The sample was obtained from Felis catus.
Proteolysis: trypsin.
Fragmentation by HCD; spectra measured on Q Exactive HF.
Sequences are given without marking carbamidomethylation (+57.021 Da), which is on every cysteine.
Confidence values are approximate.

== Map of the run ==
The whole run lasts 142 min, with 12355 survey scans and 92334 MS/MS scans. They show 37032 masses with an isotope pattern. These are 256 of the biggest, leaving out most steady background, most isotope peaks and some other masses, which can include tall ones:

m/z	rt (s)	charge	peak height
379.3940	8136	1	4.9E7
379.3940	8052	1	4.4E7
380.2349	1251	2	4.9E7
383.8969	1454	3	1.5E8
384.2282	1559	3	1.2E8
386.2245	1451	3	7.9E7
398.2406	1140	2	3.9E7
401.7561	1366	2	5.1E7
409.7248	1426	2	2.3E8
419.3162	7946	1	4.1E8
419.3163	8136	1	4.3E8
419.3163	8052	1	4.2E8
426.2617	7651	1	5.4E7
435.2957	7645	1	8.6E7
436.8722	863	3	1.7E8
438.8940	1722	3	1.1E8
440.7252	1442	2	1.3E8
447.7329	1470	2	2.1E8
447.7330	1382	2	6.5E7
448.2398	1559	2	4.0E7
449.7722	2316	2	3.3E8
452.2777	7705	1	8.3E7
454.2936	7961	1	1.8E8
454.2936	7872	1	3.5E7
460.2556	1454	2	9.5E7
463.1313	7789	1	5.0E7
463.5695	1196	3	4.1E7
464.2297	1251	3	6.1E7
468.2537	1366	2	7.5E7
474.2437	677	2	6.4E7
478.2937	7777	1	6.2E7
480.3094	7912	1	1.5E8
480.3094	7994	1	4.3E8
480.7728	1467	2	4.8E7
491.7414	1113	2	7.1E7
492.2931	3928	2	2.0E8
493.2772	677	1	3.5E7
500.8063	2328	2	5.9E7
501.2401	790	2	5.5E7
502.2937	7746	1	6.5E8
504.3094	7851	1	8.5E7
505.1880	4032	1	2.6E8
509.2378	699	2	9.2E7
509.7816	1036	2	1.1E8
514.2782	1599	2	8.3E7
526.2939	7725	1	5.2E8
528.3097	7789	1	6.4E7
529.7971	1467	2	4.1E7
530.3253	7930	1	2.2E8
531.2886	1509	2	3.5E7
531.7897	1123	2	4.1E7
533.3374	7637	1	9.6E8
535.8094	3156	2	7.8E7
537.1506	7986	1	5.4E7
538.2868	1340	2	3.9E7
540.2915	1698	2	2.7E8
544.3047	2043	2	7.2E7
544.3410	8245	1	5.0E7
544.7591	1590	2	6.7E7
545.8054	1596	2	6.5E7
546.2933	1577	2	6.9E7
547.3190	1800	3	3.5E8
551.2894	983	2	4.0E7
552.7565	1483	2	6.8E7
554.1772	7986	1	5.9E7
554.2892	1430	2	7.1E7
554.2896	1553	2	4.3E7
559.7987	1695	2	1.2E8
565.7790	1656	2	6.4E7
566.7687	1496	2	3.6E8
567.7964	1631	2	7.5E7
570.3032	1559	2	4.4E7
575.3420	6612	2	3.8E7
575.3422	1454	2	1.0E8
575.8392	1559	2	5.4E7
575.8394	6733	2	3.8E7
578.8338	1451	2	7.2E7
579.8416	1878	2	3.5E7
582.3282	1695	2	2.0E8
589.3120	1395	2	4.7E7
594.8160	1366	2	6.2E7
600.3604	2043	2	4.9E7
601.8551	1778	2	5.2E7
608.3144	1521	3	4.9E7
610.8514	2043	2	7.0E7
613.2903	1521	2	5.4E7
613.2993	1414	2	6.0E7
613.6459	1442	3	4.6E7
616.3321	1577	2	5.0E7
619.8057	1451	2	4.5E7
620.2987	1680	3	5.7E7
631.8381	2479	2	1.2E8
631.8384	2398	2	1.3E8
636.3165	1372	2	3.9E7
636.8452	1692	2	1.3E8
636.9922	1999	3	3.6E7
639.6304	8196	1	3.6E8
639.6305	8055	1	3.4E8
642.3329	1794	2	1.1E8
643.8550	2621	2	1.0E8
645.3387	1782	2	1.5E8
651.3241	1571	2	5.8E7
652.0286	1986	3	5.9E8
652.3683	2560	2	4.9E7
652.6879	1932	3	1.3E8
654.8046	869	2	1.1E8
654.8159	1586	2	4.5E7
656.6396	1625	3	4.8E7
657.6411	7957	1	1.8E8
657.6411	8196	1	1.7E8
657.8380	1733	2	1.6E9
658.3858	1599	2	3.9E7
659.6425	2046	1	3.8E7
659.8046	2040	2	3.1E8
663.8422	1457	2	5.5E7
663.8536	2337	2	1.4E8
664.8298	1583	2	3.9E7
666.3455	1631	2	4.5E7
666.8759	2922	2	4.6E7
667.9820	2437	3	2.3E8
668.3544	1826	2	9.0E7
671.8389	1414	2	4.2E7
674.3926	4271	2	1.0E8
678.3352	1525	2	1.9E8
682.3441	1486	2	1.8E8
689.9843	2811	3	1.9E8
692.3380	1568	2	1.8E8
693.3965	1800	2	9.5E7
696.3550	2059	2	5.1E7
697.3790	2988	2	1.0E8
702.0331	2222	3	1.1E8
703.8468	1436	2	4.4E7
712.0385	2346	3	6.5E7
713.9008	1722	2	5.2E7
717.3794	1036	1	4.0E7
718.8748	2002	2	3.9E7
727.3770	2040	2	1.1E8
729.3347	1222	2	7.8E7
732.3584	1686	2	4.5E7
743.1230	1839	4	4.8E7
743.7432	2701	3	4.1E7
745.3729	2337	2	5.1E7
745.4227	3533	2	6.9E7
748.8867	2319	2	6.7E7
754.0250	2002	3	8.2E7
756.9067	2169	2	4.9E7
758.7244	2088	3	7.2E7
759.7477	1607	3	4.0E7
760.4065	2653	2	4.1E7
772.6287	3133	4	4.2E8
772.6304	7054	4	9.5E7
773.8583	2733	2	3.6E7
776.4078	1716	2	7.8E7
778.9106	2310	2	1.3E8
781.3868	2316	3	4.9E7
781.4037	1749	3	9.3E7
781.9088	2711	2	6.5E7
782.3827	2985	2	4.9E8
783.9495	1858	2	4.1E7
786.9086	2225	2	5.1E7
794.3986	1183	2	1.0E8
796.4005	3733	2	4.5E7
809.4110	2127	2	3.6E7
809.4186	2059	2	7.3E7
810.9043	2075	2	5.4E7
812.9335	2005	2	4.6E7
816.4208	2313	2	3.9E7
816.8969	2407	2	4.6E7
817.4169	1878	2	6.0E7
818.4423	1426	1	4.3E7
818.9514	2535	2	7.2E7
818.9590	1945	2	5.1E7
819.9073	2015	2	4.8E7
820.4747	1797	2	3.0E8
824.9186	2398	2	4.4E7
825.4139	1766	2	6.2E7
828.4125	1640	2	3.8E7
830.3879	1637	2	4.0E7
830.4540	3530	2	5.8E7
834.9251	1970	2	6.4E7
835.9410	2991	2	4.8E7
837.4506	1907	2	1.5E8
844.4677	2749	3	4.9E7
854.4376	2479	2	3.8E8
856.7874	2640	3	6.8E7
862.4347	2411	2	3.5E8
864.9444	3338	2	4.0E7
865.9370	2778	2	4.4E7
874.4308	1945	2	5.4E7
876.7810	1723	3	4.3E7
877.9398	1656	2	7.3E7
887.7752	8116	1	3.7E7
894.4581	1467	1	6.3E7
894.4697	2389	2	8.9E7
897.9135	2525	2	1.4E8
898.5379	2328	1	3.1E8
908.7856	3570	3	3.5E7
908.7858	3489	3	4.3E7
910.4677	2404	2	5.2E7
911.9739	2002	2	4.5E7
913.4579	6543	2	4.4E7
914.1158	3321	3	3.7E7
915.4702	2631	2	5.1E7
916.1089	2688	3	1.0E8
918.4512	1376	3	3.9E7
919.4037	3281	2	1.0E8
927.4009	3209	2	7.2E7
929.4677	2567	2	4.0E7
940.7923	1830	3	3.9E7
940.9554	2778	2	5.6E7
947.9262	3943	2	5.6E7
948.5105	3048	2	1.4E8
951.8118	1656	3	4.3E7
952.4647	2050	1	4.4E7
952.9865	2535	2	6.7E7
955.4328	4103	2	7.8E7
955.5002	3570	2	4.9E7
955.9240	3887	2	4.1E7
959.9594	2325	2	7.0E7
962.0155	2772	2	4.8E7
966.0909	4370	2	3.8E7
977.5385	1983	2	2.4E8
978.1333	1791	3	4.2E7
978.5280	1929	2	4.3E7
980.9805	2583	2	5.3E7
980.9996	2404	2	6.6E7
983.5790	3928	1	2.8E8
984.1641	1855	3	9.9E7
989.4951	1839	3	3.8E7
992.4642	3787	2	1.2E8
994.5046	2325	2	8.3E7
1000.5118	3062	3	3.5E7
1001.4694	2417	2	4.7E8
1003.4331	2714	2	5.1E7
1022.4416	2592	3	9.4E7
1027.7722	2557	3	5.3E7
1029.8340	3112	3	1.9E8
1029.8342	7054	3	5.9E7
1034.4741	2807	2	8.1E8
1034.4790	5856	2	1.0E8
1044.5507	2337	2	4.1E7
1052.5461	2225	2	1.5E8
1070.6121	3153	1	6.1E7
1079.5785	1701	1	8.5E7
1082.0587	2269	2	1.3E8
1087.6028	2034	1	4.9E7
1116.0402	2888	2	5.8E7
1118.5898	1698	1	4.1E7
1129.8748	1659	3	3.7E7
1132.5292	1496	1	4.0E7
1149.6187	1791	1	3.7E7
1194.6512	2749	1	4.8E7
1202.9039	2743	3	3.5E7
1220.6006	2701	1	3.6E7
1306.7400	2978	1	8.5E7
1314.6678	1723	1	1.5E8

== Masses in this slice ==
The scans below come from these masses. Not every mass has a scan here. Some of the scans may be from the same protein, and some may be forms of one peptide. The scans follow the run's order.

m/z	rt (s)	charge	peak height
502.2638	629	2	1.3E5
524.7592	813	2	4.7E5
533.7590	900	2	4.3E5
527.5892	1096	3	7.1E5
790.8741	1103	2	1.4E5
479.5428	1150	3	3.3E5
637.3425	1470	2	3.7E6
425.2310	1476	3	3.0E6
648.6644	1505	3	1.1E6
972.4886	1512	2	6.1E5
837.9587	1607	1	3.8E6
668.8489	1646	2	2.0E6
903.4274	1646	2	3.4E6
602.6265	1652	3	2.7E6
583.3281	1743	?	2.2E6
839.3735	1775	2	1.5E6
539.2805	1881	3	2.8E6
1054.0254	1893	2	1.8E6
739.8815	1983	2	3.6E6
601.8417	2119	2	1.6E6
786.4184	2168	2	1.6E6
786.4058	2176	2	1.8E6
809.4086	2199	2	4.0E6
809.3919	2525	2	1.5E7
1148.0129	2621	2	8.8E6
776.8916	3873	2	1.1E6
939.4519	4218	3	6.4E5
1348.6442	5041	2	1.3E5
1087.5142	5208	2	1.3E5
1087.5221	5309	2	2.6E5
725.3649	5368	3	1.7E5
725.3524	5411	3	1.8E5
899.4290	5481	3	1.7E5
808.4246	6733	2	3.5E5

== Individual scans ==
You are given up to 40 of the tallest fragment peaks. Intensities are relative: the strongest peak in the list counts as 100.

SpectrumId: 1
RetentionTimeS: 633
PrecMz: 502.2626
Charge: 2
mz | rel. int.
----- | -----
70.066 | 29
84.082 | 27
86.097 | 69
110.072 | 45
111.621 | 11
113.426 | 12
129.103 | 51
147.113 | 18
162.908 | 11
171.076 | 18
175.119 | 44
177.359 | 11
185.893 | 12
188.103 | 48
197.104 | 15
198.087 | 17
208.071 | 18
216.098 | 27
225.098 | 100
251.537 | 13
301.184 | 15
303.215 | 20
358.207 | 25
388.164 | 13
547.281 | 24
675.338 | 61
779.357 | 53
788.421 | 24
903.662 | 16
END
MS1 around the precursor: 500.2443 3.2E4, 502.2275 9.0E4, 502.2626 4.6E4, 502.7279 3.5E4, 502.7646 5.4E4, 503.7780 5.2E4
Peak annotations:
* 175.119 = y1
* 303.215 = y2
* 547.281 = y4
* 675.338 = y5
* 788.421 = y6
* 216.098 = b2
* 198.087 = b2-H2O
* 188.103 = a2
* 301.184 = a3
* 84.082 = Imm-K-NH3
* 86.097 = Imm-L/I
Top candidate: NTLQDEKR 0.90
Source protein: Myosin heavy chain 11 (MYH11, A0ABI7XPR3)

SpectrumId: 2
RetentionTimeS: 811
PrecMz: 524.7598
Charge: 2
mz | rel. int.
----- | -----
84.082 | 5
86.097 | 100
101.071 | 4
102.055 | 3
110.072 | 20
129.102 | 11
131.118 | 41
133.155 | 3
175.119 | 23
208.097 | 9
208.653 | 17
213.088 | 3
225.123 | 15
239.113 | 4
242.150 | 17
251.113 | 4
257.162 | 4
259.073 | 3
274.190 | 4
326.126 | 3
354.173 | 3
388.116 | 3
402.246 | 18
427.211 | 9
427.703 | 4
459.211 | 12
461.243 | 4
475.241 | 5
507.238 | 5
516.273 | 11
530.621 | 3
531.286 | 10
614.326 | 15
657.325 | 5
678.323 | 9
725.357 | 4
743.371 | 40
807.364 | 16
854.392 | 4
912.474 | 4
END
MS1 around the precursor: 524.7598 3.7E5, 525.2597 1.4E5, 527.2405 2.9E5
Peak annotations:
* 175.119 = y1
* 274.190 = y2
* 402.246 = y4
* 531.286 = y5
* 678.323 = y6
* 807.364 = y7
* 242.150 = b2
* 257.162 = y2-NH3
* 614.326 = y6-CH4SO
* 743.371 = y7-CH4SO
* 459.211 = y8-H2O++
* 225.123 = b2-NH3
* 86.097 = Imm-L/I
* 101.071 = Imm-Q
* 102.055 = Imm-E
Top candidate: LQEM[Oxidation]EGAVR 0.99
Source protein: Myosin heavy chain 11 (MYH11, A0ABI7XPR3)

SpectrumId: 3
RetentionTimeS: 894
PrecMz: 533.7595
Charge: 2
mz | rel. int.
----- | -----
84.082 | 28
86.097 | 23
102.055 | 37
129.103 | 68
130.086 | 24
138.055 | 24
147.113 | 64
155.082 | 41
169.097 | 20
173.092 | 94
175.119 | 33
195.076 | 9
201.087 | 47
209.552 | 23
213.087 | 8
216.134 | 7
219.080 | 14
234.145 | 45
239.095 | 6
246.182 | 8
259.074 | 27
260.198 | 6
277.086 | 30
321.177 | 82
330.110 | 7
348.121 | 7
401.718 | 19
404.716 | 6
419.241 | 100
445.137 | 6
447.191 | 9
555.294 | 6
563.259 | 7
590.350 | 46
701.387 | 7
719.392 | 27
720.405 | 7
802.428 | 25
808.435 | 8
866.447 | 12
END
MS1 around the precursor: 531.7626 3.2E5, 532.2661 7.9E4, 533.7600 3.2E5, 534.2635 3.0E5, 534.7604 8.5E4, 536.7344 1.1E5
Peak annotations:
* 147.113 = y1
* 234.145 = y2
* 321.177 = y3
* 590.350 = y6
* 719.392 = y7
* 201.087 = b2
* 348.121 = b3
* 129.103 = y1-H2O
* 130.086 = y1-NH3
* 216.134 = y2-H2O
* 701.387 = y7-H2O
* 802.428 = y8-CH4SO
* 330.110 = b3-H2O
* 173.092 = a2
* 259.074 = internal EM[Oxidation]-H2O
* 277.086 = internal EM[Oxidation]
* 447.191 = internal M[Oxidation]EGL
* 84.082 = Imm-K-NH3
* 86.097 = Imm-L/I
* 102.055 = Imm-E
Top candidate: AEM[Oxidation]EGLVSSK 0.99
Source protein: Myosin heavy chain 11 (MYH11, A0ABI7XPR3)

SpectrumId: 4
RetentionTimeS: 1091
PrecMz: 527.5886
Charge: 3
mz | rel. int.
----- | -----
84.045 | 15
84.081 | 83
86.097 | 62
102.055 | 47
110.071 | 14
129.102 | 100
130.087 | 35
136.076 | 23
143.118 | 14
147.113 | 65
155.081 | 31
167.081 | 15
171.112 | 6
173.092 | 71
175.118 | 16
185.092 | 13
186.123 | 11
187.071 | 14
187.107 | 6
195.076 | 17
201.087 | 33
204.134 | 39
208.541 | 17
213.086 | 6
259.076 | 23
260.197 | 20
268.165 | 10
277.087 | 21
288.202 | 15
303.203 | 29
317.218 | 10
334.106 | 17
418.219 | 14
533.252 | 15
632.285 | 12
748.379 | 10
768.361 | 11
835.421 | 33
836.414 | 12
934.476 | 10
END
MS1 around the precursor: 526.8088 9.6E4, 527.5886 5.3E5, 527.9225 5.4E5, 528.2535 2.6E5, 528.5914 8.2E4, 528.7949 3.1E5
Compared with scan 3, the neutral mass is about 514.24 Da heavier. The peaks in common include that scan's b2 and y1. Moved by the same mass: scan 3's y2 to 748.379 (y7 here), y3 to 835.421 (y8 here).
Peak annotations:
* 147.113 = y1
* 204.134 = y2
* 303.203 = y3
* 533.252 = y5
* 748.379 = y7
* 835.421 = y8
* 418.219 = y8++
* 934.476 = y9
* 201.087 = b2
* 129.102 = y1-H2O
* 130.087 = y1-NH3
* 186.123 = y2-H2O
* 187.107 = y2-NH3
* 173.092 = a2
* 143.118 = internal GL-CO
* 171.112 = internal GL
* 187.071 = internal EG
* 259.076 = internal EM[Oxidation]-H2O
* 277.087 = internal EM[Oxidation]
* 334.106 = internal M[Oxidation]EG
* 84.045 = Imm-E-H2O
* 84.081 = Imm-K-NH3
* 86.097 = Imm-L/I
* 102.055 = Imm-E
Top candidate: AEM[Oxidation]EGLVSSKDDVGK 0.99
Source protein: Myosin heavy chain 11 (MYH11, A0ABI7XPR3)

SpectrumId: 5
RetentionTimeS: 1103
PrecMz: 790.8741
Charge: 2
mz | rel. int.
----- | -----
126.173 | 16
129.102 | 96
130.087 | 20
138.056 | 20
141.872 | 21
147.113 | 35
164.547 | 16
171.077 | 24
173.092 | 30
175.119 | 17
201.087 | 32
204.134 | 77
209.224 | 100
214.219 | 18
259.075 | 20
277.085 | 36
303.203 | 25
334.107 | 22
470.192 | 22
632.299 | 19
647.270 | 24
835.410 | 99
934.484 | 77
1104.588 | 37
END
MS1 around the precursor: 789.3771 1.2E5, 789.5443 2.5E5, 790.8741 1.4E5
The same neutral mass as scan 4, in a different charge state and at about the same time. The peaks in common include that scan's b2, y1, y2, y3, y8 and y9.
Peak annotations:
* 147.113 = y1
* 204.134 = y2
* 303.203 = y3
* 835.410 = y8
* 934.484 = y9
* 1104.588 = y11
* 201.087 = b2
* 647.270 = b6
* 129.102 = y1-H2O
* 130.087 = y1-NH3
* 173.092 = a2
* 259.075 = internal EM[Oxidation]-H2O
* 277.085 = internal EM[Oxidation]
* 334.107 = internal M[Oxidation]EG
Top candidate: AEM[Oxidation]EGLVSSKDDVGK 0.99
Source protein: Myosin heavy chain 11 (MYH11, A0ABI7XPR3)

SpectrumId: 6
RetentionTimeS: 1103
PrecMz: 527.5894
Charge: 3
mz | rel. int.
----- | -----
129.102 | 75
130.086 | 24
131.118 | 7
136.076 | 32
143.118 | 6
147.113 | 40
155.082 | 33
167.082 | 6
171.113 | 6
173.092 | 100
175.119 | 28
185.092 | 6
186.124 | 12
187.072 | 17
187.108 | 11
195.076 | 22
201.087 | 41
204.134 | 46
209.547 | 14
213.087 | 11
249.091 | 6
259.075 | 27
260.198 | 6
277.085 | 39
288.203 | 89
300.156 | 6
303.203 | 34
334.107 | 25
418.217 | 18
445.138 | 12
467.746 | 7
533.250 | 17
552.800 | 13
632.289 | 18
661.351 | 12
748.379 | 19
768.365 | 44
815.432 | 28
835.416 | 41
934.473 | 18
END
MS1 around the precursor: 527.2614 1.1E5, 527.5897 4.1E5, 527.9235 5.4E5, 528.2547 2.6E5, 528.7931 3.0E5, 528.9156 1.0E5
Same precursor as scan 4 and at about the same time. Shared peaks include scan 4's b2, y1, y2, y3, y7 and y8.
Peak annotations:
* 147.113 = y1
* 204.134 = y2
* 303.203 = y3
* 661.351 = y6
* 748.379 = y7
* 835.416 = y8
* 467.746 = y9++
* 552.800 = y11++
* 201.087 = b2
* 129.102 = y1-H2O
* 130.086 = y1-NH3
* 186.124 = y2-H2O
* 187.108 = y2-NH3
* 173.092 = a2
* 143.118 = internal GL-CO
* 171.113 = internal GL
* 187.072 = internal EG
* 249.091 = internal EM[Oxidation]-CO
* 259.075 = internal EM[Oxidation]-H2O
* 277.085 = internal EM[Oxidation]
* 300.156 = internal EGL
* 334.107 = internal M[Oxidation]EG
Top candidate: AEM[Oxidation]EGLVSSKDDVGK 0.99
Source protein: Myosin heavy chain 11 (MYH11, A0ABI7XPR3)

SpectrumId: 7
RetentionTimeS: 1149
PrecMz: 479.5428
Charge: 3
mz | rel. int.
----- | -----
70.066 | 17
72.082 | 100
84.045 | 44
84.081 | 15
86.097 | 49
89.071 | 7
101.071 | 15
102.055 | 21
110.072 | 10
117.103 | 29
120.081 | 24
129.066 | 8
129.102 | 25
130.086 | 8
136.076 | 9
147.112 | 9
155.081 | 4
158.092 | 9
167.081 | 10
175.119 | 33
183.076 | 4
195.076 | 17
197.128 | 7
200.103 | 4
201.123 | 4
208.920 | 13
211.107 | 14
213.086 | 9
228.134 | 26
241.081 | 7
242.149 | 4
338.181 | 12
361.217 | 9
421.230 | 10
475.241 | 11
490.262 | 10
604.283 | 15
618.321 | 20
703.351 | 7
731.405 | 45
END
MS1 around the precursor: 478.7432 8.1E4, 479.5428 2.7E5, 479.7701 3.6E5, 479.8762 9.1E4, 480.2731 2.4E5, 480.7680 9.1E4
Peak annotations:
* 175.119 = y1
* 338.181 = y2
* 475.241 = y3
* 604.283 = y4
* 703.351 = y5
* 158.092 = y1-NH3
* 241.081 = b2-H2O
* 102.055 = a1
* 72.082 = Imm-V
* 84.045 = Imm-E-H2O
* 101.071 = Imm-Q
* 110.072 = Imm-H
* 136.076 = Imm-Y
Top candidate: EEAQM[Oxidation]EVEHYR 0.99
Source protein: V-type proton ATPase subunit G (ATP6V1G2, A0ABI7Z9W2)

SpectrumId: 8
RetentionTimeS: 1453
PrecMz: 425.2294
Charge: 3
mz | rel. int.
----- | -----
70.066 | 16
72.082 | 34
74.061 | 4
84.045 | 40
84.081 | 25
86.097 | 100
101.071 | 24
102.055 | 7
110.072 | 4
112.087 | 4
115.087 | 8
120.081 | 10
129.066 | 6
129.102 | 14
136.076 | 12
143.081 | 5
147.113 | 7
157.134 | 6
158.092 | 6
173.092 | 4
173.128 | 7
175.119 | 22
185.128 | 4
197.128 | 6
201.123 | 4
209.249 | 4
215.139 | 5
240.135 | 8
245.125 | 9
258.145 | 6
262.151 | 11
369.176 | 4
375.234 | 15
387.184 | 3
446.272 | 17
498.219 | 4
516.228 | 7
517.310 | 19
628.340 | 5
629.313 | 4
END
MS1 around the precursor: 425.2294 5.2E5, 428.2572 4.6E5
Peak annotations:
* 175.119 = y1
* 262.151 = y2
* 375.234 = y3
* 446.272 = y4
* 517.310 = y5
* 258.145 = b2
* 387.184 = b3
* 516.228 = b4
* 629.313 = b5
* 158.092 = y1-NH3
* 245.125 = y2-NH3
* 628.340 = y6-NH3
* 240.135 = b2-H2O
* 369.176 = b3-H2O
* 498.219 = b4-H2O
* 115.087 = internal AA-CO
* 143.081 = internal AA
* 157.134 = internal AL-CO
* 173.128 = internal LS-CO
* 185.128 = internal AL
* 201.123 = internal LS
* 84.045 = Imm-E-H2O
* 84.081 = Imm-K-NH3
* 86.097 = Imm-L/I
* 101.071 = Imm-Q
* 102.055 = Imm-E
* 112.087 = Imm-R-NH3
Top candidate: KEEELQAALSR 0.99
Source protein: Myosin heavy chain 11 (MYH11, A0ABI7XPR3)

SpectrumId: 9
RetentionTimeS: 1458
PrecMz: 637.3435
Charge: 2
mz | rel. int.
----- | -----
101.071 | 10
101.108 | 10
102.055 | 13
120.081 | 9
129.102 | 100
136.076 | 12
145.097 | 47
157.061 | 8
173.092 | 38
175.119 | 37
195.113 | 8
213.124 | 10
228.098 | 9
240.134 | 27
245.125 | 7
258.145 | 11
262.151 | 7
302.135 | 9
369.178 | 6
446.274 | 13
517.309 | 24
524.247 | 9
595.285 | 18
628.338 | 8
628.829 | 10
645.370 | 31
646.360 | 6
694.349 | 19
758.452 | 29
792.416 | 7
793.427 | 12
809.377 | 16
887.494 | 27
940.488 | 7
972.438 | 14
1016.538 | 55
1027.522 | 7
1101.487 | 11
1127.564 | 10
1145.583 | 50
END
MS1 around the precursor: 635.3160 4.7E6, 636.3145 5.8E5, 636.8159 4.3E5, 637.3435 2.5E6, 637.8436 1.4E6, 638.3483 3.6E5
The same neutral mass as scan 8, in a different charge state and at about the same time. The peaks in common include that scan's b2, y1, y2, y4 and y5.
Peak annotations:
* 175.119 = y1
* 262.151 = y2
* 446.274 = y4
* 517.309 = y5
* 645.370 = y6
* 758.452 = y7
* 887.494 = y8
* 1016.538 = y9
* 1145.583 = y10
* 258.145 = b2
* 245.125 = y2-NH3
* 1127.564 = y10-H2O
* 240.134 = b2-H2O
* 369.178 = b3-H2O
* 101.108 = a1
* 628.338 = p-H2O++
* 628.829 = p-NH3++
* 101.071 = Imm-Q
* 102.055 = Imm-E
Top candidate: KEEELQAALSR 0.99
Source protein: Myosin heavy chain 11 (MYH11, A0ABI7XPR3)
Apparently also in the isolation window: TAEYDVAYGER [z=2] - b2 173.092, b3 302.135, y4 524.247, y5 595.285, y6 694.349, y7 809.377, y8 972.438, y9 1101.487

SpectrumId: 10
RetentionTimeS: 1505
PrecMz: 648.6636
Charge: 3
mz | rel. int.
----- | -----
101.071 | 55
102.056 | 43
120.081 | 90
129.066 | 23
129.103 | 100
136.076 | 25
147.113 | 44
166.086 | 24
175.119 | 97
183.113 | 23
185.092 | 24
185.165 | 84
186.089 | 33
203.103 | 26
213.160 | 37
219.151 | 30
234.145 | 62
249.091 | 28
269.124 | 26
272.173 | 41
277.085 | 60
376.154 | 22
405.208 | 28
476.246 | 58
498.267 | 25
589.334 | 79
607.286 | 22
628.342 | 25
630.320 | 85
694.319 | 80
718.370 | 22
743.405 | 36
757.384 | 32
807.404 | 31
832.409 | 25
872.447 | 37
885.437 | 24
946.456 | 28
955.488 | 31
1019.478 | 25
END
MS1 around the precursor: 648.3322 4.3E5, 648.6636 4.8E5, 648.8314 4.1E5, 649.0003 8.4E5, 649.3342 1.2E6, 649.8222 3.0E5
Peak annotations:
* 175.119 = y1
* 405.208 = y3
* 476.246 = y4
* 589.334 = y5
* 718.370 = y6
* 832.409 = y7
* 946.456 = y8
* 628.342 = b6
* 757.384 = b7
* 885.437 = b8
* 183.113 = b2-NH3
* 101.071 = Imm-Q
* 102.056 = Imm-E
Top candidate: KATQQAEQLNNELATER 0.99
Source protein: Myosin heavy chain 11 (MYH11, A0ABI7XPR3)

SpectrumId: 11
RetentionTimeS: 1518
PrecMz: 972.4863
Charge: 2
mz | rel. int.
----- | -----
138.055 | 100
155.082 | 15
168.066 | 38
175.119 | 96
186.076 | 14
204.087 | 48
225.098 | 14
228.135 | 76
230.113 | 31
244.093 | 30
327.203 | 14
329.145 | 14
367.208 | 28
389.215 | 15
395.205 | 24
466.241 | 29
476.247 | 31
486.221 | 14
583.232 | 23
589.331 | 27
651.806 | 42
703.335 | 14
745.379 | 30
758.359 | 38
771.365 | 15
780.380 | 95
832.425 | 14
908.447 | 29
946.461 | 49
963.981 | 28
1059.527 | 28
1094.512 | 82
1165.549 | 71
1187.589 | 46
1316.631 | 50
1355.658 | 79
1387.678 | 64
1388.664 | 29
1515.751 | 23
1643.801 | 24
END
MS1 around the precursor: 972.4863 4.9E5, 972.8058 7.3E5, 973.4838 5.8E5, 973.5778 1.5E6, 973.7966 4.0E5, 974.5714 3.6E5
Same neutral mass as scan 10, at another charge and at about the same time. Recurring here: scan 10's y1, y4, y5, y7 and y8.
Peak annotations:
* 175.119 = y1
* 476.247 = y4
* 589.331 = y5
* 832.425 = y7
* 946.461 = y8
* 1059.527 = y9
* 1187.589 = y10
* 1316.631 = y11
* 1387.678 = y12
* 1515.751 = y13
* 1643.801 = y14
* 908.447 = y16++
* 1355.658 = b12
* 963.981 = p-NH3++
* 228.135 = internal LN
* 230.113 = internal TQ
* 244.093 = internal NE
* 329.145 = internal QAE
Top candidate: KATQQAEQLNNELATER 0.99
Source protein: Myosin heavy chain 11 (MYH11, A0ABI7XPR3)

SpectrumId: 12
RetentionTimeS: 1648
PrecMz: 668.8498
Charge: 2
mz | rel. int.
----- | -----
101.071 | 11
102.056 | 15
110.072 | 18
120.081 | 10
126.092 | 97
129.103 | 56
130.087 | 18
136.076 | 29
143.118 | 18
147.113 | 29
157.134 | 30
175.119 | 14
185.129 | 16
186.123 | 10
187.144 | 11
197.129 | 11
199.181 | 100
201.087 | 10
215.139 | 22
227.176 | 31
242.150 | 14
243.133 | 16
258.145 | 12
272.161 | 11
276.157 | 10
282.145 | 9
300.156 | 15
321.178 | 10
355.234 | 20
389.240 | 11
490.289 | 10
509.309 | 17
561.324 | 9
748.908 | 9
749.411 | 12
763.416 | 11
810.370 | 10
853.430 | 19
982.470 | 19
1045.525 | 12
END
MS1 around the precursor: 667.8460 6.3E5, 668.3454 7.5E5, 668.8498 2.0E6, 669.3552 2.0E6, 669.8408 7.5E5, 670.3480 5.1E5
Peak annotations: no assignments
Top candidate: not identified

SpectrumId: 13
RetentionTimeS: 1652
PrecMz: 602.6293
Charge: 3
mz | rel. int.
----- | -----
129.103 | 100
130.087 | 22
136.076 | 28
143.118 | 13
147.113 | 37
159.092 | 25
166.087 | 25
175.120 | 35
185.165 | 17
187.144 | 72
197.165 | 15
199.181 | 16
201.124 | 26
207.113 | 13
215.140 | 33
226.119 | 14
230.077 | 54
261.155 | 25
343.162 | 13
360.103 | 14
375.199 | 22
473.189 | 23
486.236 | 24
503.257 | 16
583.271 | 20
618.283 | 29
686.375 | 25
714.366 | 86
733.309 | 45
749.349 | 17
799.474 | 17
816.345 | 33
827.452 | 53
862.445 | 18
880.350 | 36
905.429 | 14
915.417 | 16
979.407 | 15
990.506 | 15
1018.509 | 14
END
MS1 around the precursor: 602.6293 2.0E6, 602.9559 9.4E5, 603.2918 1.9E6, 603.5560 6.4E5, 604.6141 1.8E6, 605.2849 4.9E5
Peak annotations:
* 147.113 = y1
* 261.155 = y2
* 375.199 = y3
* 503.257 = y4
* 618.283 = y5
* 733.309 = y6
* 880.350 = y7
* 979.407 = y8
* 714.366 = b6
* 827.452 = b7
* 129.103 = y1-H2O
* 130.087 = y1-NH3
* 486.236 = y4-NH3
* 816.345 = y7-CH4SO
* 915.417 = y8-CH4SO
* 583.271 = b5-H2O
* 686.375 = a6
* 360.103 = internal EDD
* 473.189 = internal LEDD
Top candidate: KLEDDILVM[Oxidation]DDQNNK 0.99
Source protein: Myosin heavy chain 11 (MYH11, A0ABI7XPR3)

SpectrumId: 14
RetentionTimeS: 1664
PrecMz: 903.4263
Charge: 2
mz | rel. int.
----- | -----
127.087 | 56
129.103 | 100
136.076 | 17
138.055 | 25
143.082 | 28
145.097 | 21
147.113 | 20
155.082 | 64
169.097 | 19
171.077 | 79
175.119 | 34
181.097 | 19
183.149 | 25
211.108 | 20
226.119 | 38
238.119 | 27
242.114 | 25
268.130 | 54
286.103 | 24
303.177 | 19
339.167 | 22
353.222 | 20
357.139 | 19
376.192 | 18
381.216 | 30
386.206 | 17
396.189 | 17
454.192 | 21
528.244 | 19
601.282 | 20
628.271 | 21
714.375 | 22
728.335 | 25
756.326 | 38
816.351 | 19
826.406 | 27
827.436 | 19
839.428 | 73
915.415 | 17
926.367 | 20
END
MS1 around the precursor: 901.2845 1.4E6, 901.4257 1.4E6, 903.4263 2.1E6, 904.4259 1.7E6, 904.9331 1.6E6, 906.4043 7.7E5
Same neutral mass as scan 13, in a different charge state and at about the same time. Recurring here: scan 13's b6, b7 and y1.
Peak annotations:
* 147.113 = y1
* 601.282 = b5
* 714.375 = b6
* 827.436 = b7
* 129.103 = y1-H2O
* 816.351 = y7-CH4SO
* 915.415 = y8-CH4SO
* 353.222 = b3-H2O
Top candidate: KLEDDILVM[Oxidation]DDQNNK 0.90
Source protein: Myosin heavy chain 11 (MYH11, A0ABI7XPR3)

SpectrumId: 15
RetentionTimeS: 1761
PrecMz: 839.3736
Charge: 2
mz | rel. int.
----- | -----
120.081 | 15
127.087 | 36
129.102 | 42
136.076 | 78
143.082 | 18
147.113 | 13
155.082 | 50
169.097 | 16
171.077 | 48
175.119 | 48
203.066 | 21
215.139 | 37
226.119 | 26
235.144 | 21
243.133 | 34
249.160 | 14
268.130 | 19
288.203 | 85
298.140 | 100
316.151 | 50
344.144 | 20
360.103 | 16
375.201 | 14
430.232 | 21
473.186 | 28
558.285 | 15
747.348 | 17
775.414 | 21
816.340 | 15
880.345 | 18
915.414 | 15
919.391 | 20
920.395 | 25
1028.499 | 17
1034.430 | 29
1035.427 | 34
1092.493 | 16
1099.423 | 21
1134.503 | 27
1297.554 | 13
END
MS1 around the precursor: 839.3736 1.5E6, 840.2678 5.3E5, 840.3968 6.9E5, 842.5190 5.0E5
Against scan 13, the neutral mass is about 128.13 Da lighter. The peaks in common include scan 13's y1, y3 and y7.
Peak annotations:
* 147.113 = y1
* 375.201 = y3
* 880.345 = y7
* 1092.493 = y9
* 243.133 = b2
* 473.186 = b4
* 129.102 = y1-H2O
* 816.340 = y7-CH4SO
* 915.414 = y8-CH4SO
* 1028.499 = y9-CH4SO
* 215.139 = a2
Top candidate: LEDDILVM[Oxidation]DDQNNK 0.90
Source protein: Myosin heavy chain 11 (MYH11, A0ABI7XPR3)

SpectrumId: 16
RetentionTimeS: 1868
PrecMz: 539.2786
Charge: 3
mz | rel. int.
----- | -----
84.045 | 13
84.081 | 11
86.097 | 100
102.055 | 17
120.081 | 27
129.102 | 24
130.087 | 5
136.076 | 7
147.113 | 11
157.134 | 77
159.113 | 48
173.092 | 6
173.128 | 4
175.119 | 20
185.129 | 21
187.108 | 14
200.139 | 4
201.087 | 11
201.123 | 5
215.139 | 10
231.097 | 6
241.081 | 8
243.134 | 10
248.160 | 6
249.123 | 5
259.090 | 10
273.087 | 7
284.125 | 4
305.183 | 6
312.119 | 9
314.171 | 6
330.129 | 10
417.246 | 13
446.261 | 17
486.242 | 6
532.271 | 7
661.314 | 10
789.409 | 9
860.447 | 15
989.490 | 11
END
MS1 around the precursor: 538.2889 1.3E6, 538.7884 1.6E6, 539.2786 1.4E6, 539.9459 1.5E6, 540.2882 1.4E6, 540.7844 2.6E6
Peak annotations:
* 175.119 = y1
* 417.246 = y3
* 532.271 = y4
* 661.314 = y5
* 789.409 = y6
* 860.447 = y7
* 989.490 = y8
* 185.129 = b2
* 314.171 = b3
* 486.242 = y8-H2O++
* 157.134 = a2
* 173.092 = internal EA-CO
* 200.139 = internal AK
* 201.087 = internal EA
* 215.139 = internal LE-CO
* 231.097 = internal EE-CO
* 241.081 = internal EE-H2O
* 243.134 = internal LE
* 259.090 = internal EE
* 312.119 = internal EEA-H2O
* 330.129 = internal EEA
* 84.045 = Imm-E-H2O
* 84.081 = Imm-K-NH3
* 86.097 = Imm-L/I
* 102.055 = Imm-E
Top candidate: ALEEALEAKEDLER 0.99
Source protein: Myosin heavy chain 11 (MYH11, A0ABI7XPR3)

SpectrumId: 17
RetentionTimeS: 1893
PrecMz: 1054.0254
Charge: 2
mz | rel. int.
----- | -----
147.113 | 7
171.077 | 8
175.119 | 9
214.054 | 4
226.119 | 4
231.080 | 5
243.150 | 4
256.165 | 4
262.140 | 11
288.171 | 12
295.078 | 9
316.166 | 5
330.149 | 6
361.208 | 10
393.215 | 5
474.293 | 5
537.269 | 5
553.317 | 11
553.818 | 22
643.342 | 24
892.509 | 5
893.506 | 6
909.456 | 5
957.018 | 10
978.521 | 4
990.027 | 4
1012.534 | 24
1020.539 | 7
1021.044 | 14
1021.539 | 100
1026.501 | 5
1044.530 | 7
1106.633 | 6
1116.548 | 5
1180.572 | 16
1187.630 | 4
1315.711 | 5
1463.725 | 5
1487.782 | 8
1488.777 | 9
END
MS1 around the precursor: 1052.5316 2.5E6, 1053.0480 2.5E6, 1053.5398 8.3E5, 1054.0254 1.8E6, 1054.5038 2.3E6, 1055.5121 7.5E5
Peak annotations:
* 147.113 = y1
* 262.140 = y2
* 361.208 = y3
* 474.293 = y4
* 1187.630 = y10
* 295.078 = b2
* 231.080 = b2-CH4SO
* 330.149 = b3-CH4SO
Top candidate: M[Oxidation]M[Oxidation]VGNNLKDTQLQQIVDK 0.90
Source protein: Protein phosphatase 3 regulatory subunit B, alpha (PPP3R1, A0ABI7YZ23)

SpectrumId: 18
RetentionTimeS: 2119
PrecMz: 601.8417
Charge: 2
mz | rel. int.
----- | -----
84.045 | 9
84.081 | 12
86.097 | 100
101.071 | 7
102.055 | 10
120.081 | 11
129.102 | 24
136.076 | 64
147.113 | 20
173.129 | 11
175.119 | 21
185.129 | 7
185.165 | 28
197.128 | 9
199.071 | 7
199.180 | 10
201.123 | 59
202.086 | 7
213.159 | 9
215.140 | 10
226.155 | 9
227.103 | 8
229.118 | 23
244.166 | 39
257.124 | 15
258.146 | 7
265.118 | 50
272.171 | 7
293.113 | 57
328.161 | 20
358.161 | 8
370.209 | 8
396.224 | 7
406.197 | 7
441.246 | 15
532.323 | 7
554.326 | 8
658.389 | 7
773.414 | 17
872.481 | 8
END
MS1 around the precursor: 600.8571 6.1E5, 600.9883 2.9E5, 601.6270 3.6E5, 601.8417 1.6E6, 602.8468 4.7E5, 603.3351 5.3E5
Peak annotations:
* 147.113 = y1
* 244.166 = y2
* 293.113 = b2
* 406.197 = b3
* 129.102 = y1-H2O
* 226.155 = y2-H2O
* 265.118 = a2
* 185.129 = internal LA
* 257.124 = internal AAN
* 328.161 = internal AANA
* 370.209 = internal LAAN
* 396.224 = internal NAIP
* 84.045 = Imm-E-H2O
* 84.081 = Imm-K-NH3
* 86.097 = Imm-L/I
* 102.055 = Imm-E
* 136.076 = Imm-Y
Top candidate: YEILAANAIPK 0.55; else another sequence or form 0.45
Source protein: Myosin heavy chain 11 (MYH11, A0ABI7XPR3), if the peptide is right

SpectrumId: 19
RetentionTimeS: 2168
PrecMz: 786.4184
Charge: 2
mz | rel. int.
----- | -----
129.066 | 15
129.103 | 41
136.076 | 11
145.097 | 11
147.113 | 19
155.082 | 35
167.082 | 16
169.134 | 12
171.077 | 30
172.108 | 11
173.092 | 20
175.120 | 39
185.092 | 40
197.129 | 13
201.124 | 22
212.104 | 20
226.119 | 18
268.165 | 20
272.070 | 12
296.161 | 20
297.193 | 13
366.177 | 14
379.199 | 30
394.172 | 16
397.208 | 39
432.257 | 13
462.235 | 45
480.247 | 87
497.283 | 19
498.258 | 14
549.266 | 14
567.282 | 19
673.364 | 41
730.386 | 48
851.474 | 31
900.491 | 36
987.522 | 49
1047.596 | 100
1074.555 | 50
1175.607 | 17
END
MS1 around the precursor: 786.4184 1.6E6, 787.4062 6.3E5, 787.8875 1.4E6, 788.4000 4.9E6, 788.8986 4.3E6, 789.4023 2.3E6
Peak annotations:
* 175.120 = y1
* 432.257 = y4
* 673.364 = y7
* 730.386 = y8
* 900.491 = y10
* 987.522 = y11
* 1074.555 = y12
* 1175.607 = y13
* 296.161 = b3
* 397.208 = b4
* 498.258 = b5
* 379.199 = b4-H2O
* 480.247 = b5-H2O
* 567.282 = b6-H2O
* 197.129 = a2
* 268.165 = a3
* 145.097 = internal AT-CO
* 155.082 = internal GP
* 173.092 = internal AT
* 201.124 = internal SL
* 212.104 = internal GGP
Top candidate: [Gln->pyro-Glu]-QLATTSSLGGPGSGSLR 0.99
Source protein: IF rod domain-containing protein (KRT19, A0ABI7Z384)

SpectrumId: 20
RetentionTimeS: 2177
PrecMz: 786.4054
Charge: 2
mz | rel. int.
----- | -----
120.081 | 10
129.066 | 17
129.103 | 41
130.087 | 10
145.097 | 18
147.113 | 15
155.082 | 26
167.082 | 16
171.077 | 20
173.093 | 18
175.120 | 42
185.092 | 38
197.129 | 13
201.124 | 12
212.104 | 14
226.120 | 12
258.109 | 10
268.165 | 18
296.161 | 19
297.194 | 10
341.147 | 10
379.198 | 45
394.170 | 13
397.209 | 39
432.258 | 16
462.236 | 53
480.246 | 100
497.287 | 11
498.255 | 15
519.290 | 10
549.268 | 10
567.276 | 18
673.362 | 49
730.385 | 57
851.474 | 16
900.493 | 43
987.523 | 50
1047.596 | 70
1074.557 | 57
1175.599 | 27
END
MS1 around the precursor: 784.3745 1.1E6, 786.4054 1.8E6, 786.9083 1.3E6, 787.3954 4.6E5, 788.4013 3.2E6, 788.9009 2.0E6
Same precursor as scan 19 and at about the same time. Shared peaks include that scan's y1, y4, y7, y8, y10, y11, y12 and y13.
Peak annotations:
* 175.120 = y1
* 432.258 = y4
* 519.290 = y5
* 673.362 = y7
* 730.385 = y8
* 900.493 = y10
* 987.523 = y11
* 1074.557 = y12
* 1175.599 = y13
* 296.161 = b3
* 397.209 = b4
* 498.255 = b5
* 379.198 = b4-H2O
* 480.246 = b5-H2O
* 567.276 = b6-H2O
* 197.129 = a2
* 268.165 = a3
* 145.097 = internal AT-CO
* 155.082 = internal GP
* 173.093 = internal AT
* 201.124 = internal SL
* 212.104 = internal GGP
Top candidate: [Gln->pyro-Glu]-QLATTSSLGGPGSGSLR 0.99
Source protein: IF rod domain-containing protein (KRT19, A0ABI7Z384)

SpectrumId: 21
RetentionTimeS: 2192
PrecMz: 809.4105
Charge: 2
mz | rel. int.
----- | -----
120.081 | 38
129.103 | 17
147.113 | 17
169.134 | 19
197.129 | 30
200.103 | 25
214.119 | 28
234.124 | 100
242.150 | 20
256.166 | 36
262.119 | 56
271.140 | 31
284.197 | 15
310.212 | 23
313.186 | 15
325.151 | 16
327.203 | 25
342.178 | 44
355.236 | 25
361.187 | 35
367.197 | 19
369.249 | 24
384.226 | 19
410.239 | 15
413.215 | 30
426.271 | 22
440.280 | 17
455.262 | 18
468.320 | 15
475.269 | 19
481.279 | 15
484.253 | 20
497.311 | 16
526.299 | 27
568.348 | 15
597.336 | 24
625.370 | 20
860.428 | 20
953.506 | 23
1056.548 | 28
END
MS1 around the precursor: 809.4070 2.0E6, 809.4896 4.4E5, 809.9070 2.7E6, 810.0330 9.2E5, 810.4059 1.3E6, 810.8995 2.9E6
Peak annotations:
* 147.113 = y1
* 475.269 = y4
* 860.428 = y8
* 1056.548 = y10
* 262.119 = b2
* 361.187 = b3
* 129.103 = y1-H2O
* 234.124 = a2
* 271.140 = internal AQA
* 120.081 = Imm-F
Top candidate: NFVNSPVAQADWAAK 0.90
Source protein: Myosin heavy chain 11 (MYH11, A0ABI7XPR3)

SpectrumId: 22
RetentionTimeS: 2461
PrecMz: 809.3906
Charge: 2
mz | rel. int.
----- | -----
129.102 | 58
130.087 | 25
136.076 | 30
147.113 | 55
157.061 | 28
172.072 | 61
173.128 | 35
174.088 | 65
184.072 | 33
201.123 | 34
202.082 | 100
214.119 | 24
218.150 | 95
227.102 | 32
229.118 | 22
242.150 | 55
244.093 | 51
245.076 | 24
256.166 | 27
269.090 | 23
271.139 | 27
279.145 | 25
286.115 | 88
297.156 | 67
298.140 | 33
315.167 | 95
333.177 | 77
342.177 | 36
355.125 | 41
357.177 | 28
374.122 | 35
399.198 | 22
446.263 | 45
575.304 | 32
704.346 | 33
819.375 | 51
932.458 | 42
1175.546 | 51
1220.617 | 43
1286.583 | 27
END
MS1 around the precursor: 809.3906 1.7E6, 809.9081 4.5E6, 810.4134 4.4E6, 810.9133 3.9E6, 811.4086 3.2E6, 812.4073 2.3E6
Peak annotations:
* 147.113 = y1
* 218.150 = y2
* 333.177 = y3
* 446.263 = y4
* 575.304 = y5
* 704.346 = y6
* 819.375 = y7
* 932.458 = y8
* 1175.546 = y10
* 202.082 = b2
* 315.167 = b3
* 129.102 = y1-H2O
* 130.087 = y1-NH3
* 201.123 = y2-NH3
* 1286.583 = y11-NH3
* 184.072 = b2-H2O
* 297.156 = b3-H2O
* 298.140 = b3-NH3
* 174.088 = a2
* 229.118 = internal LD
* 242.150 = internal LQ
* 244.093 = internal QD
* 245.076 = internal DE
* 357.177 = internal LQD
* 374.122 = internal DEE
Top candidate: NSLQDQLDEEIDAK 0.99
Source protein: Myosin heavy chain 11 (MYH11, A0ABI7XPR3)

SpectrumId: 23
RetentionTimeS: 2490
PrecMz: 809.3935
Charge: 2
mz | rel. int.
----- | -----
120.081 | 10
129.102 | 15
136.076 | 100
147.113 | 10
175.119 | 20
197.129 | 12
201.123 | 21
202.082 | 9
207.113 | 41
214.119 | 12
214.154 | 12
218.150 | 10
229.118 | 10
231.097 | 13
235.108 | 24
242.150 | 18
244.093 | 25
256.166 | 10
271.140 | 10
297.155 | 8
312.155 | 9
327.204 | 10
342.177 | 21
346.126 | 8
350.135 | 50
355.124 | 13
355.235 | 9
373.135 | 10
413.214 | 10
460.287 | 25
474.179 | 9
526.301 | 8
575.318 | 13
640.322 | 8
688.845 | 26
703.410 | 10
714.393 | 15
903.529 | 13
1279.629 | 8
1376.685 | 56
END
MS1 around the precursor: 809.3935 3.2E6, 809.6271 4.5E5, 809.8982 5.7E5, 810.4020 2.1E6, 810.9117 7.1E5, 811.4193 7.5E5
The same precursor as scan 22 and at about the same time. The peaks in common include that scan's b2, y1 and y2.
Peak annotations:
* 147.113 = y1
* 218.150 = y2
* 202.082 = b2
* 129.102 = y1-H2O
* 201.123 = y2-NH3
* 297.155 = b3-H2O
Top candidate: NSLQDQLDEEIDAK 0.60; else another sequence or form 0.40
Source protein: Myosin heavy chain 11 (MYH11, A0ABI7XPR3), if the peptide is right

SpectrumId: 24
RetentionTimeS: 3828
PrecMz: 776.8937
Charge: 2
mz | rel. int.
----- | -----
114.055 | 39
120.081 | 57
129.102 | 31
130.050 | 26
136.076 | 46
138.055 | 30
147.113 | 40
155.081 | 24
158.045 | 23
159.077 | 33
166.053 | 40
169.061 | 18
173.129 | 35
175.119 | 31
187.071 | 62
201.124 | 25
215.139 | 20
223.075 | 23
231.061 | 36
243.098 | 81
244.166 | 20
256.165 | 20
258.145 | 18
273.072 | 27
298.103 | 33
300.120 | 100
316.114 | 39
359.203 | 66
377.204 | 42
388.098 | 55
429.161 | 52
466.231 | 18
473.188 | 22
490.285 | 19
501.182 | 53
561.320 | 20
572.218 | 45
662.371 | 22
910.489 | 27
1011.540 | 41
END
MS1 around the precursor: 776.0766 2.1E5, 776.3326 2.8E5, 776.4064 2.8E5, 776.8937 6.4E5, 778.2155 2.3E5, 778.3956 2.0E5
Peak annotations:
* 147.113 = y1
* 377.204 = y3
* 490.285 = y4
* 561.320 = y5
* 662.371 = y6
* 910.489 = y8
* 1011.540 = y9
* 114.055 = b1
* 243.098 = b2
* 300.120 = b3
* 429.161 = b4
* 129.102 = y1-H2O
* 258.145 = y2-H2O
* 298.103 = internal EGE-H2O
* 316.114 = internal EGE
* 120.081 = Imm-F
Top candidate: [Acetyl]-AEGEITTFTALTEK 0.99
Source protein: Multifunctional fusion protein (FGF1, A0A2I2U4K4)

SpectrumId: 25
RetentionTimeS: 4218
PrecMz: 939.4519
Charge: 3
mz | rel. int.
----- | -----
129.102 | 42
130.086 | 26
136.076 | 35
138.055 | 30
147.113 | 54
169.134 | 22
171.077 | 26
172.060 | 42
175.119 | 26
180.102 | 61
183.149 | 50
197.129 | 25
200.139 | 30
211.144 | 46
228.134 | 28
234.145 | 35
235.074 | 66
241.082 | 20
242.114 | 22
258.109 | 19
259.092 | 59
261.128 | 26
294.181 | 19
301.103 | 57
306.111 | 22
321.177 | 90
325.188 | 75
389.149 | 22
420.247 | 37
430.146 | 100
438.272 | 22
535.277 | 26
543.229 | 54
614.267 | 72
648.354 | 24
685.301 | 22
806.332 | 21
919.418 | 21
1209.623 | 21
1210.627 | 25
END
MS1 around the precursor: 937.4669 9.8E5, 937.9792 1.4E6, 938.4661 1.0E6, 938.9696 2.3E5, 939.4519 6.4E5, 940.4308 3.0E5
Peak annotations:
* 147.113 = y1
* 234.145 = y2
* 321.177 = y3
* 420.247 = y4
* 535.277 = y5
* 648.354 = y6
* 261.128 = b2
* 806.332 = b8
* 919.418 = b9
* 129.102 = y1-H2O
* 130.086 = y1-NH3
* 197.129 = b2-CH4SO
* 306.111 = internal M[Oxidation]SA
* 325.188 = internal PLN
* 438.272 = internal LPLN
Top candidate: LM[Oxidation]SANASDLPLNIECFM[Oxidation]NDLDVSSK 0.90
Source protein: Heat shock protein family A (Hsp70) member 4 like (HSPA4L, A0ABI7XGG8)

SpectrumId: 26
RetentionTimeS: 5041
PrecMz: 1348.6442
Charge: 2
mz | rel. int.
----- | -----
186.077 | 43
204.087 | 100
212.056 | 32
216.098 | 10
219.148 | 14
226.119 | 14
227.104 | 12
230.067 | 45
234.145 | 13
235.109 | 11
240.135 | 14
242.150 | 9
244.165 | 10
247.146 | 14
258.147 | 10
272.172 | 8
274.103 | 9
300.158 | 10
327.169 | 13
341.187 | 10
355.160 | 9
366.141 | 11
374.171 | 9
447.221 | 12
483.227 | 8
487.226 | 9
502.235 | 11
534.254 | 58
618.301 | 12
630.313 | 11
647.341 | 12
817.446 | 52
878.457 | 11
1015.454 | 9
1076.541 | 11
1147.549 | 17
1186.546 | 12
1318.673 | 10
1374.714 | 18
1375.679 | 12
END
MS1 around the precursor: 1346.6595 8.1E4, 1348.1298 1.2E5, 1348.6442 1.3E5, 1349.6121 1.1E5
Peak annotations:
* 447.221 = y4
* 534.254 = y5
* 647.341 = y6
* 817.446 = y8
* 1076.541 = y11
* 1147.549 = y12
* 247.146 = b2
* 258.147 = y2-H2O
* 630.313 = y6-NH3
* 219.148 = a2
* 216.098 = internal AGS
* 242.150 = internal GLA
Top candidate: FVSSSSGGYGSSFAGGLAGSDGLLSGNEK selected as M+1 0.90
Source protein: IF rod domain-containing protein (KRT19, A0ABI7Z384)

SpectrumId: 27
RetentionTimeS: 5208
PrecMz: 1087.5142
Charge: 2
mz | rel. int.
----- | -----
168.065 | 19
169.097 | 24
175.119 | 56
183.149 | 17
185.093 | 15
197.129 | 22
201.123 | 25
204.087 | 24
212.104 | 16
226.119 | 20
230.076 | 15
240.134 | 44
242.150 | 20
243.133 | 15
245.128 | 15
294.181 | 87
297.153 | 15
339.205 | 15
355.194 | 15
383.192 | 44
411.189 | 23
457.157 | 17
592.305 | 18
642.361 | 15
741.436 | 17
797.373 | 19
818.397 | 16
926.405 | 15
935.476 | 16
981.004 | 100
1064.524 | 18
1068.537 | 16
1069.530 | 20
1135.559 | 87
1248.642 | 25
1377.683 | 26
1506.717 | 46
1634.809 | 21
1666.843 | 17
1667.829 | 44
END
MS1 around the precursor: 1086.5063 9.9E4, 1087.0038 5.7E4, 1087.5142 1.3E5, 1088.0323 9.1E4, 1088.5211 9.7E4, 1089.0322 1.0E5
Peak annotations:
* 175.119 = y1
* 592.305 = y6
* 935.476 = y9
* 1064.524 = y10
* 1135.559 = y11
* 1248.642 = y12
* 1377.683 = y13
* 1506.717 = y14
* 1634.809 = y15
* 411.189 = b4
* 797.373 = b7
* 926.405 = b8
* 383.192 = a4
Top candidate: [Gln->pyro-Glu]-QADLEKEELAEELTSSVSGR 0.99
Source protein: Myosin heavy chain 11 (MYH11, A0ABI7XPR3)

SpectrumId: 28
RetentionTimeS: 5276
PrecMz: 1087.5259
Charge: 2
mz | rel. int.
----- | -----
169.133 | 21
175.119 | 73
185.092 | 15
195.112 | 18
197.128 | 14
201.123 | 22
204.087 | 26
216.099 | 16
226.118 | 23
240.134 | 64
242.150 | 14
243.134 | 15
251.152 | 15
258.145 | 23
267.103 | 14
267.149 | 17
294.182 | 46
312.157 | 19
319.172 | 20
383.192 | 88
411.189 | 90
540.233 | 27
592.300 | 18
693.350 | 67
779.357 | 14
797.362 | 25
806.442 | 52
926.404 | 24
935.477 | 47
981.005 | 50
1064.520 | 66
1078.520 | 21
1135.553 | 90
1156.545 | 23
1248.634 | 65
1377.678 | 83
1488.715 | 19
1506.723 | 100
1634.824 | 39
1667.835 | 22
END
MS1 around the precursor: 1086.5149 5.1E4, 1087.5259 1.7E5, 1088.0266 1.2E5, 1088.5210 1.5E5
The same precursor as scan 27. Shared peaks include that scan's y6, y9, y10, y11, y12, y13, y14 and y15.
Peak annotations:
* 175.119 = y1
* 319.172 = y3
* 592.300 = y6
* 693.350 = y7
* 806.442 = y8
* 935.477 = y9
* 1064.520 = y10
* 1135.553 = y11
* 1248.634 = y12
* 1377.678 = y13
* 1506.723 = y14
* 1634.824 = y15
* 411.189 = b4
* 540.233 = b5
* 797.362 = b7
* 926.404 = b8
* 1488.715 = y14-H2O
* 779.357 = b7-H2O
* 383.192 = a4
* 1078.520 = p-H2O++
* 240.134 = internal EK-H2O
* 243.134 = internal LE
* 258.145 = internal EK
Top candidate: [Gln->pyro-Glu]-QADLEKEELAEELTSSVSGR 0.99
Source protein: Myosin heavy chain 11 (MYH11, A0ABI7XPR3)

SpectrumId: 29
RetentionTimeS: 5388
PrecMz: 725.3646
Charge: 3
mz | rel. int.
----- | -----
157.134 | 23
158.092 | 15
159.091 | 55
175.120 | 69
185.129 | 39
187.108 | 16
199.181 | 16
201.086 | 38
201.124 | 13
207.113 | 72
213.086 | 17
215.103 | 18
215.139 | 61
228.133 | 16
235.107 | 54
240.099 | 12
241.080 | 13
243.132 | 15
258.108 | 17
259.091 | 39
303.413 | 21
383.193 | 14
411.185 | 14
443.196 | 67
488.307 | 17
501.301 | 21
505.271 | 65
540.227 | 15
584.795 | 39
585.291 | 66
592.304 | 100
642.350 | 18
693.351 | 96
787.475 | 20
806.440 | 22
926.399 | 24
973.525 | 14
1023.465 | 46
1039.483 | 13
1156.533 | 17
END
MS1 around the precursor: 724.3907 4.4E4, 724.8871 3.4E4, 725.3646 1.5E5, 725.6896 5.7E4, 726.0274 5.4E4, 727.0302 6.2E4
Same neutral mass as scan 28, in a different charge state, but 2 min later. Shared peaks include scan 28's b4, b5, b8, y1, y6, y7 and y8.
Peak annotations:
* 175.120 = y1
* 505.271 = y5
* 592.304 = y6
* 693.351 = y7
* 806.440 = y8
* 411.185 = b4
* 540.227 = b5
* 926.399 = b8
* 1039.483 = b9
* 158.092 = y1-NH3
* 383.193 = a4
Top candidate: [Gln->pyro-Glu]-QADLEKEELAEELTSSVSGR 0.90
Source protein: Myosin heavy chain 11 (MYH11, A0ABI7XPR3)

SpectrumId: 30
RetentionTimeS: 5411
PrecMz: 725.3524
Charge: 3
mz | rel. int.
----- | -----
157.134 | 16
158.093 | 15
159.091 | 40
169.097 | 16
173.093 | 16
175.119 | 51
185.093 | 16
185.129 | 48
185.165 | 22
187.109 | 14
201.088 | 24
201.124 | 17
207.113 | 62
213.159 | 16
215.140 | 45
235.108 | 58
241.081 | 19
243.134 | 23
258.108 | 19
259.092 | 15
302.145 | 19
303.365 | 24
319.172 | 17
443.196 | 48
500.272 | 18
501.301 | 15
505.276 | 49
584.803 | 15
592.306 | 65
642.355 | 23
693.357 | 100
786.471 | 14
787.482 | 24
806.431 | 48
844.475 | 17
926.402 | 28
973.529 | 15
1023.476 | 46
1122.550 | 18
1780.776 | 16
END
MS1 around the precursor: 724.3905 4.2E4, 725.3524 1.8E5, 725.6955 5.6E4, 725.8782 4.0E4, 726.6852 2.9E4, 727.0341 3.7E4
The same neutral mass as scan 28, at another charge, but 2 min later. The peaks in common include that scan's b8, y1, y3, y6, y7 and y8.
Peak annotations:
* 175.119 = y1
* 319.172 = y3
* 505.276 = y5
* 592.306 = y6
* 693.357 = y7
* 806.431 = y8
* 926.402 = b8
* 158.093 = y1-NH3
* 302.145 = y3-NH3
* 500.272 = internal LEKE
Top candidate: [Gln->pyro-Glu]-QADLEKEELAEELTSSVSGR 0.90
Source protein: Myosin heavy chain 11 (MYH11, A0ABI7XPR3)

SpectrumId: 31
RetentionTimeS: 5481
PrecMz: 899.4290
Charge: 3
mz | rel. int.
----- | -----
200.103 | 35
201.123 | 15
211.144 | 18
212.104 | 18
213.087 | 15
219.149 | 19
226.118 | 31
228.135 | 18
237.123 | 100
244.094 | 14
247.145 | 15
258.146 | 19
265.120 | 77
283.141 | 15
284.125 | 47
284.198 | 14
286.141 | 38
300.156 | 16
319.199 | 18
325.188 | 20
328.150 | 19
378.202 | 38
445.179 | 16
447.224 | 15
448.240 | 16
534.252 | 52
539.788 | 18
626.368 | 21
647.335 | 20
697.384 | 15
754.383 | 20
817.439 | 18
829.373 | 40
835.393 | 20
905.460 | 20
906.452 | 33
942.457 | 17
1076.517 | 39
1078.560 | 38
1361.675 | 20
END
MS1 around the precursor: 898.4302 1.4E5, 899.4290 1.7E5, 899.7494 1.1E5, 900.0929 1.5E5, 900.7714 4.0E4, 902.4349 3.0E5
Peak annotations:
* 447.224 = y4
* 534.252 = y5
* 647.335 = y6
* 817.439 = y8
* 1076.517 = y11
* 247.145 = b2
* 258.146 = y2-H2O
* 219.149 = a2
Top candidate: FVSSSSGGYGSSFAGGLAGSDGLLSGNEK selected as M+1 0.60; else another sequence or form 0.40
Source protein: IF rod domain-containing protein (KRT19, A0ABI7Z384), if the peptide is right

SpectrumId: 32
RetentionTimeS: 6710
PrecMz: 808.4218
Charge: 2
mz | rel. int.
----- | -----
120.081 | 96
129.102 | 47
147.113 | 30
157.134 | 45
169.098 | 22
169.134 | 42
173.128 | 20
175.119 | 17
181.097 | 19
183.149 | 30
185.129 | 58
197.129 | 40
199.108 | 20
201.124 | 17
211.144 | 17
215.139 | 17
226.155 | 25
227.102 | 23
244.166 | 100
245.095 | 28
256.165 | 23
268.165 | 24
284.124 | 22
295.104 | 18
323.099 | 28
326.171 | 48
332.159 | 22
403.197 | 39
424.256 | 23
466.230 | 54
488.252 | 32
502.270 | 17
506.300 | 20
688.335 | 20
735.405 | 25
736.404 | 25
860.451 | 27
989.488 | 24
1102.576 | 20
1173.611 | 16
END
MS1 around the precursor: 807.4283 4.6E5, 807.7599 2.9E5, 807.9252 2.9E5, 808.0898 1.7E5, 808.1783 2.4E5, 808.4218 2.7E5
Same neutral mass as scan 16, in a different charge state, but 81 min later. Shared peaks include that scan's b2, y1, y7 and y8.
Peak annotations:
* 175.119 = y1
* 860.451 = y7
* 989.488 = y8
* 1102.576 = y9
* 1173.611 = y10
* 185.129 = b2
* 157.134 = a2
Top candidate: ALEEALEAKEDLER 0.90
Source protein: Myosin heavy chain 11 (MYH11, A0ABI7XPR3)

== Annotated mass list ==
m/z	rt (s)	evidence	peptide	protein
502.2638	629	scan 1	NTLQDEKR	MYH11
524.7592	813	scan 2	LQEM[Oxidation]EGAVR	MYH11
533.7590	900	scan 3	AEM[Oxidation]EGLVSSK	MYH11
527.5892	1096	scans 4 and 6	AEM[Oxidation]EGLVSSKDDVGK	MYH11
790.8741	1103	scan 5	AEM[Oxidation]EGLVSSKDDVGK	MYH11
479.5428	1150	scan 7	EEAQM[Oxidation]EVEHYR	ATP6V1G2
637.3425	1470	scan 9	KEEELQAALSR	MYH11
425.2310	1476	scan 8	KEEELQAALSR	MYH11
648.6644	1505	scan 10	KATQQAEQLNNELATER	MYH11
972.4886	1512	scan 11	KATQQAEQLNNELATER	MYH11
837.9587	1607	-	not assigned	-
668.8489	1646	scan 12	not assigned	-
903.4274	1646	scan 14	KLEDDILVM[Oxidation]DDQNNK	MYH11
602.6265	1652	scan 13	KLEDDILVM[Oxidation]DDQNNK	MYH11
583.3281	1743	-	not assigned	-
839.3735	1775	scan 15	LEDDILVM[Oxidation]DDQNNK	MYH11
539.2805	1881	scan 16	ALEEALEAKEDLER	MYH11
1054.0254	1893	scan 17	M[Oxidation]M[Oxidation]VGNNLKDTQLQQIVDK	PPP3R1
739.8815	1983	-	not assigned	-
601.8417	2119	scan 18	YEILAANAIPK (uncertain)	MYH11, if the peptide is right
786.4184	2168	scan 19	[Gln->pyro-Glu]-QLATTSSLGGPGSGSLR	KRT19
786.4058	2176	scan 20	[Gln->pyro-Glu]-QLATTSSLGGPGSGSLR	KRT19
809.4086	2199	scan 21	NFVNSPVAQADWAAK	MYH11
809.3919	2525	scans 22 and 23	NSLQDQLDEEIDAK	MYH11
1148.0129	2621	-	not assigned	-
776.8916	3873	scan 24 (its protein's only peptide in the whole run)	[Acetyl]-AEGEITTFTALTEK	FGF1 (rests on one peptide)
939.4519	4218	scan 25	LM[Oxidation]SANASDLPLNIECFM[Oxidation]NDLDVSSK	HSPA4L
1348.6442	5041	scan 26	FVSSSSGGYGSSFAGGLAGSDGLLSGNEK selected as M+1	KRT19
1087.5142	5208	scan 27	[Gln->pyro-Glu]-QADLEKEELAEELTSSVSGR	MYH11
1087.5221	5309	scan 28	[Gln->pyro-Glu]-QADLEKEELAEELTSSVSGR	MYH11
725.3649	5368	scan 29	[Gln->pyro-Glu]-QADLEKEELAEELTSSVSGR	MYH11
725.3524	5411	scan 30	[Gln->pyro-Glu]-QADLEKEELAEELTSSVSGR	MYH11
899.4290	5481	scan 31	FVSSSSGGYGSSFAGGLAGSDGLLSGNEK selected as M+1 (uncertain)	KRT19, if the peptide is right
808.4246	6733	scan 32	ALEEALEAKEDLER	MYH11

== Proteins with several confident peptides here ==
- Scans 1, 2, 3, 4, 5, 6, 8, 9, 10, 11, 13, 14, 15, 16, 21, 22, 27, 28, 29, 30 and 32: 12 peptides of Myosin heavy chain 11 (MYH11, A0ABI7XPR3). These scans cover residues 19-33, 982-996, 1088-1098, 1346-1359, 1491-1504, 1511-1525, 1705-1732, 1761-1777 and 1801-1809 of its 1972 residues. Scans 18 and 23 may belong here too.
- Scans 19, 20 and 26: 2 peptides of IF rod domain-containing protein (KRT19, A0ABI7Z384). These scans cover residues 8-24 and 52-80 of its 428 residues. Scan 31 may belong here too.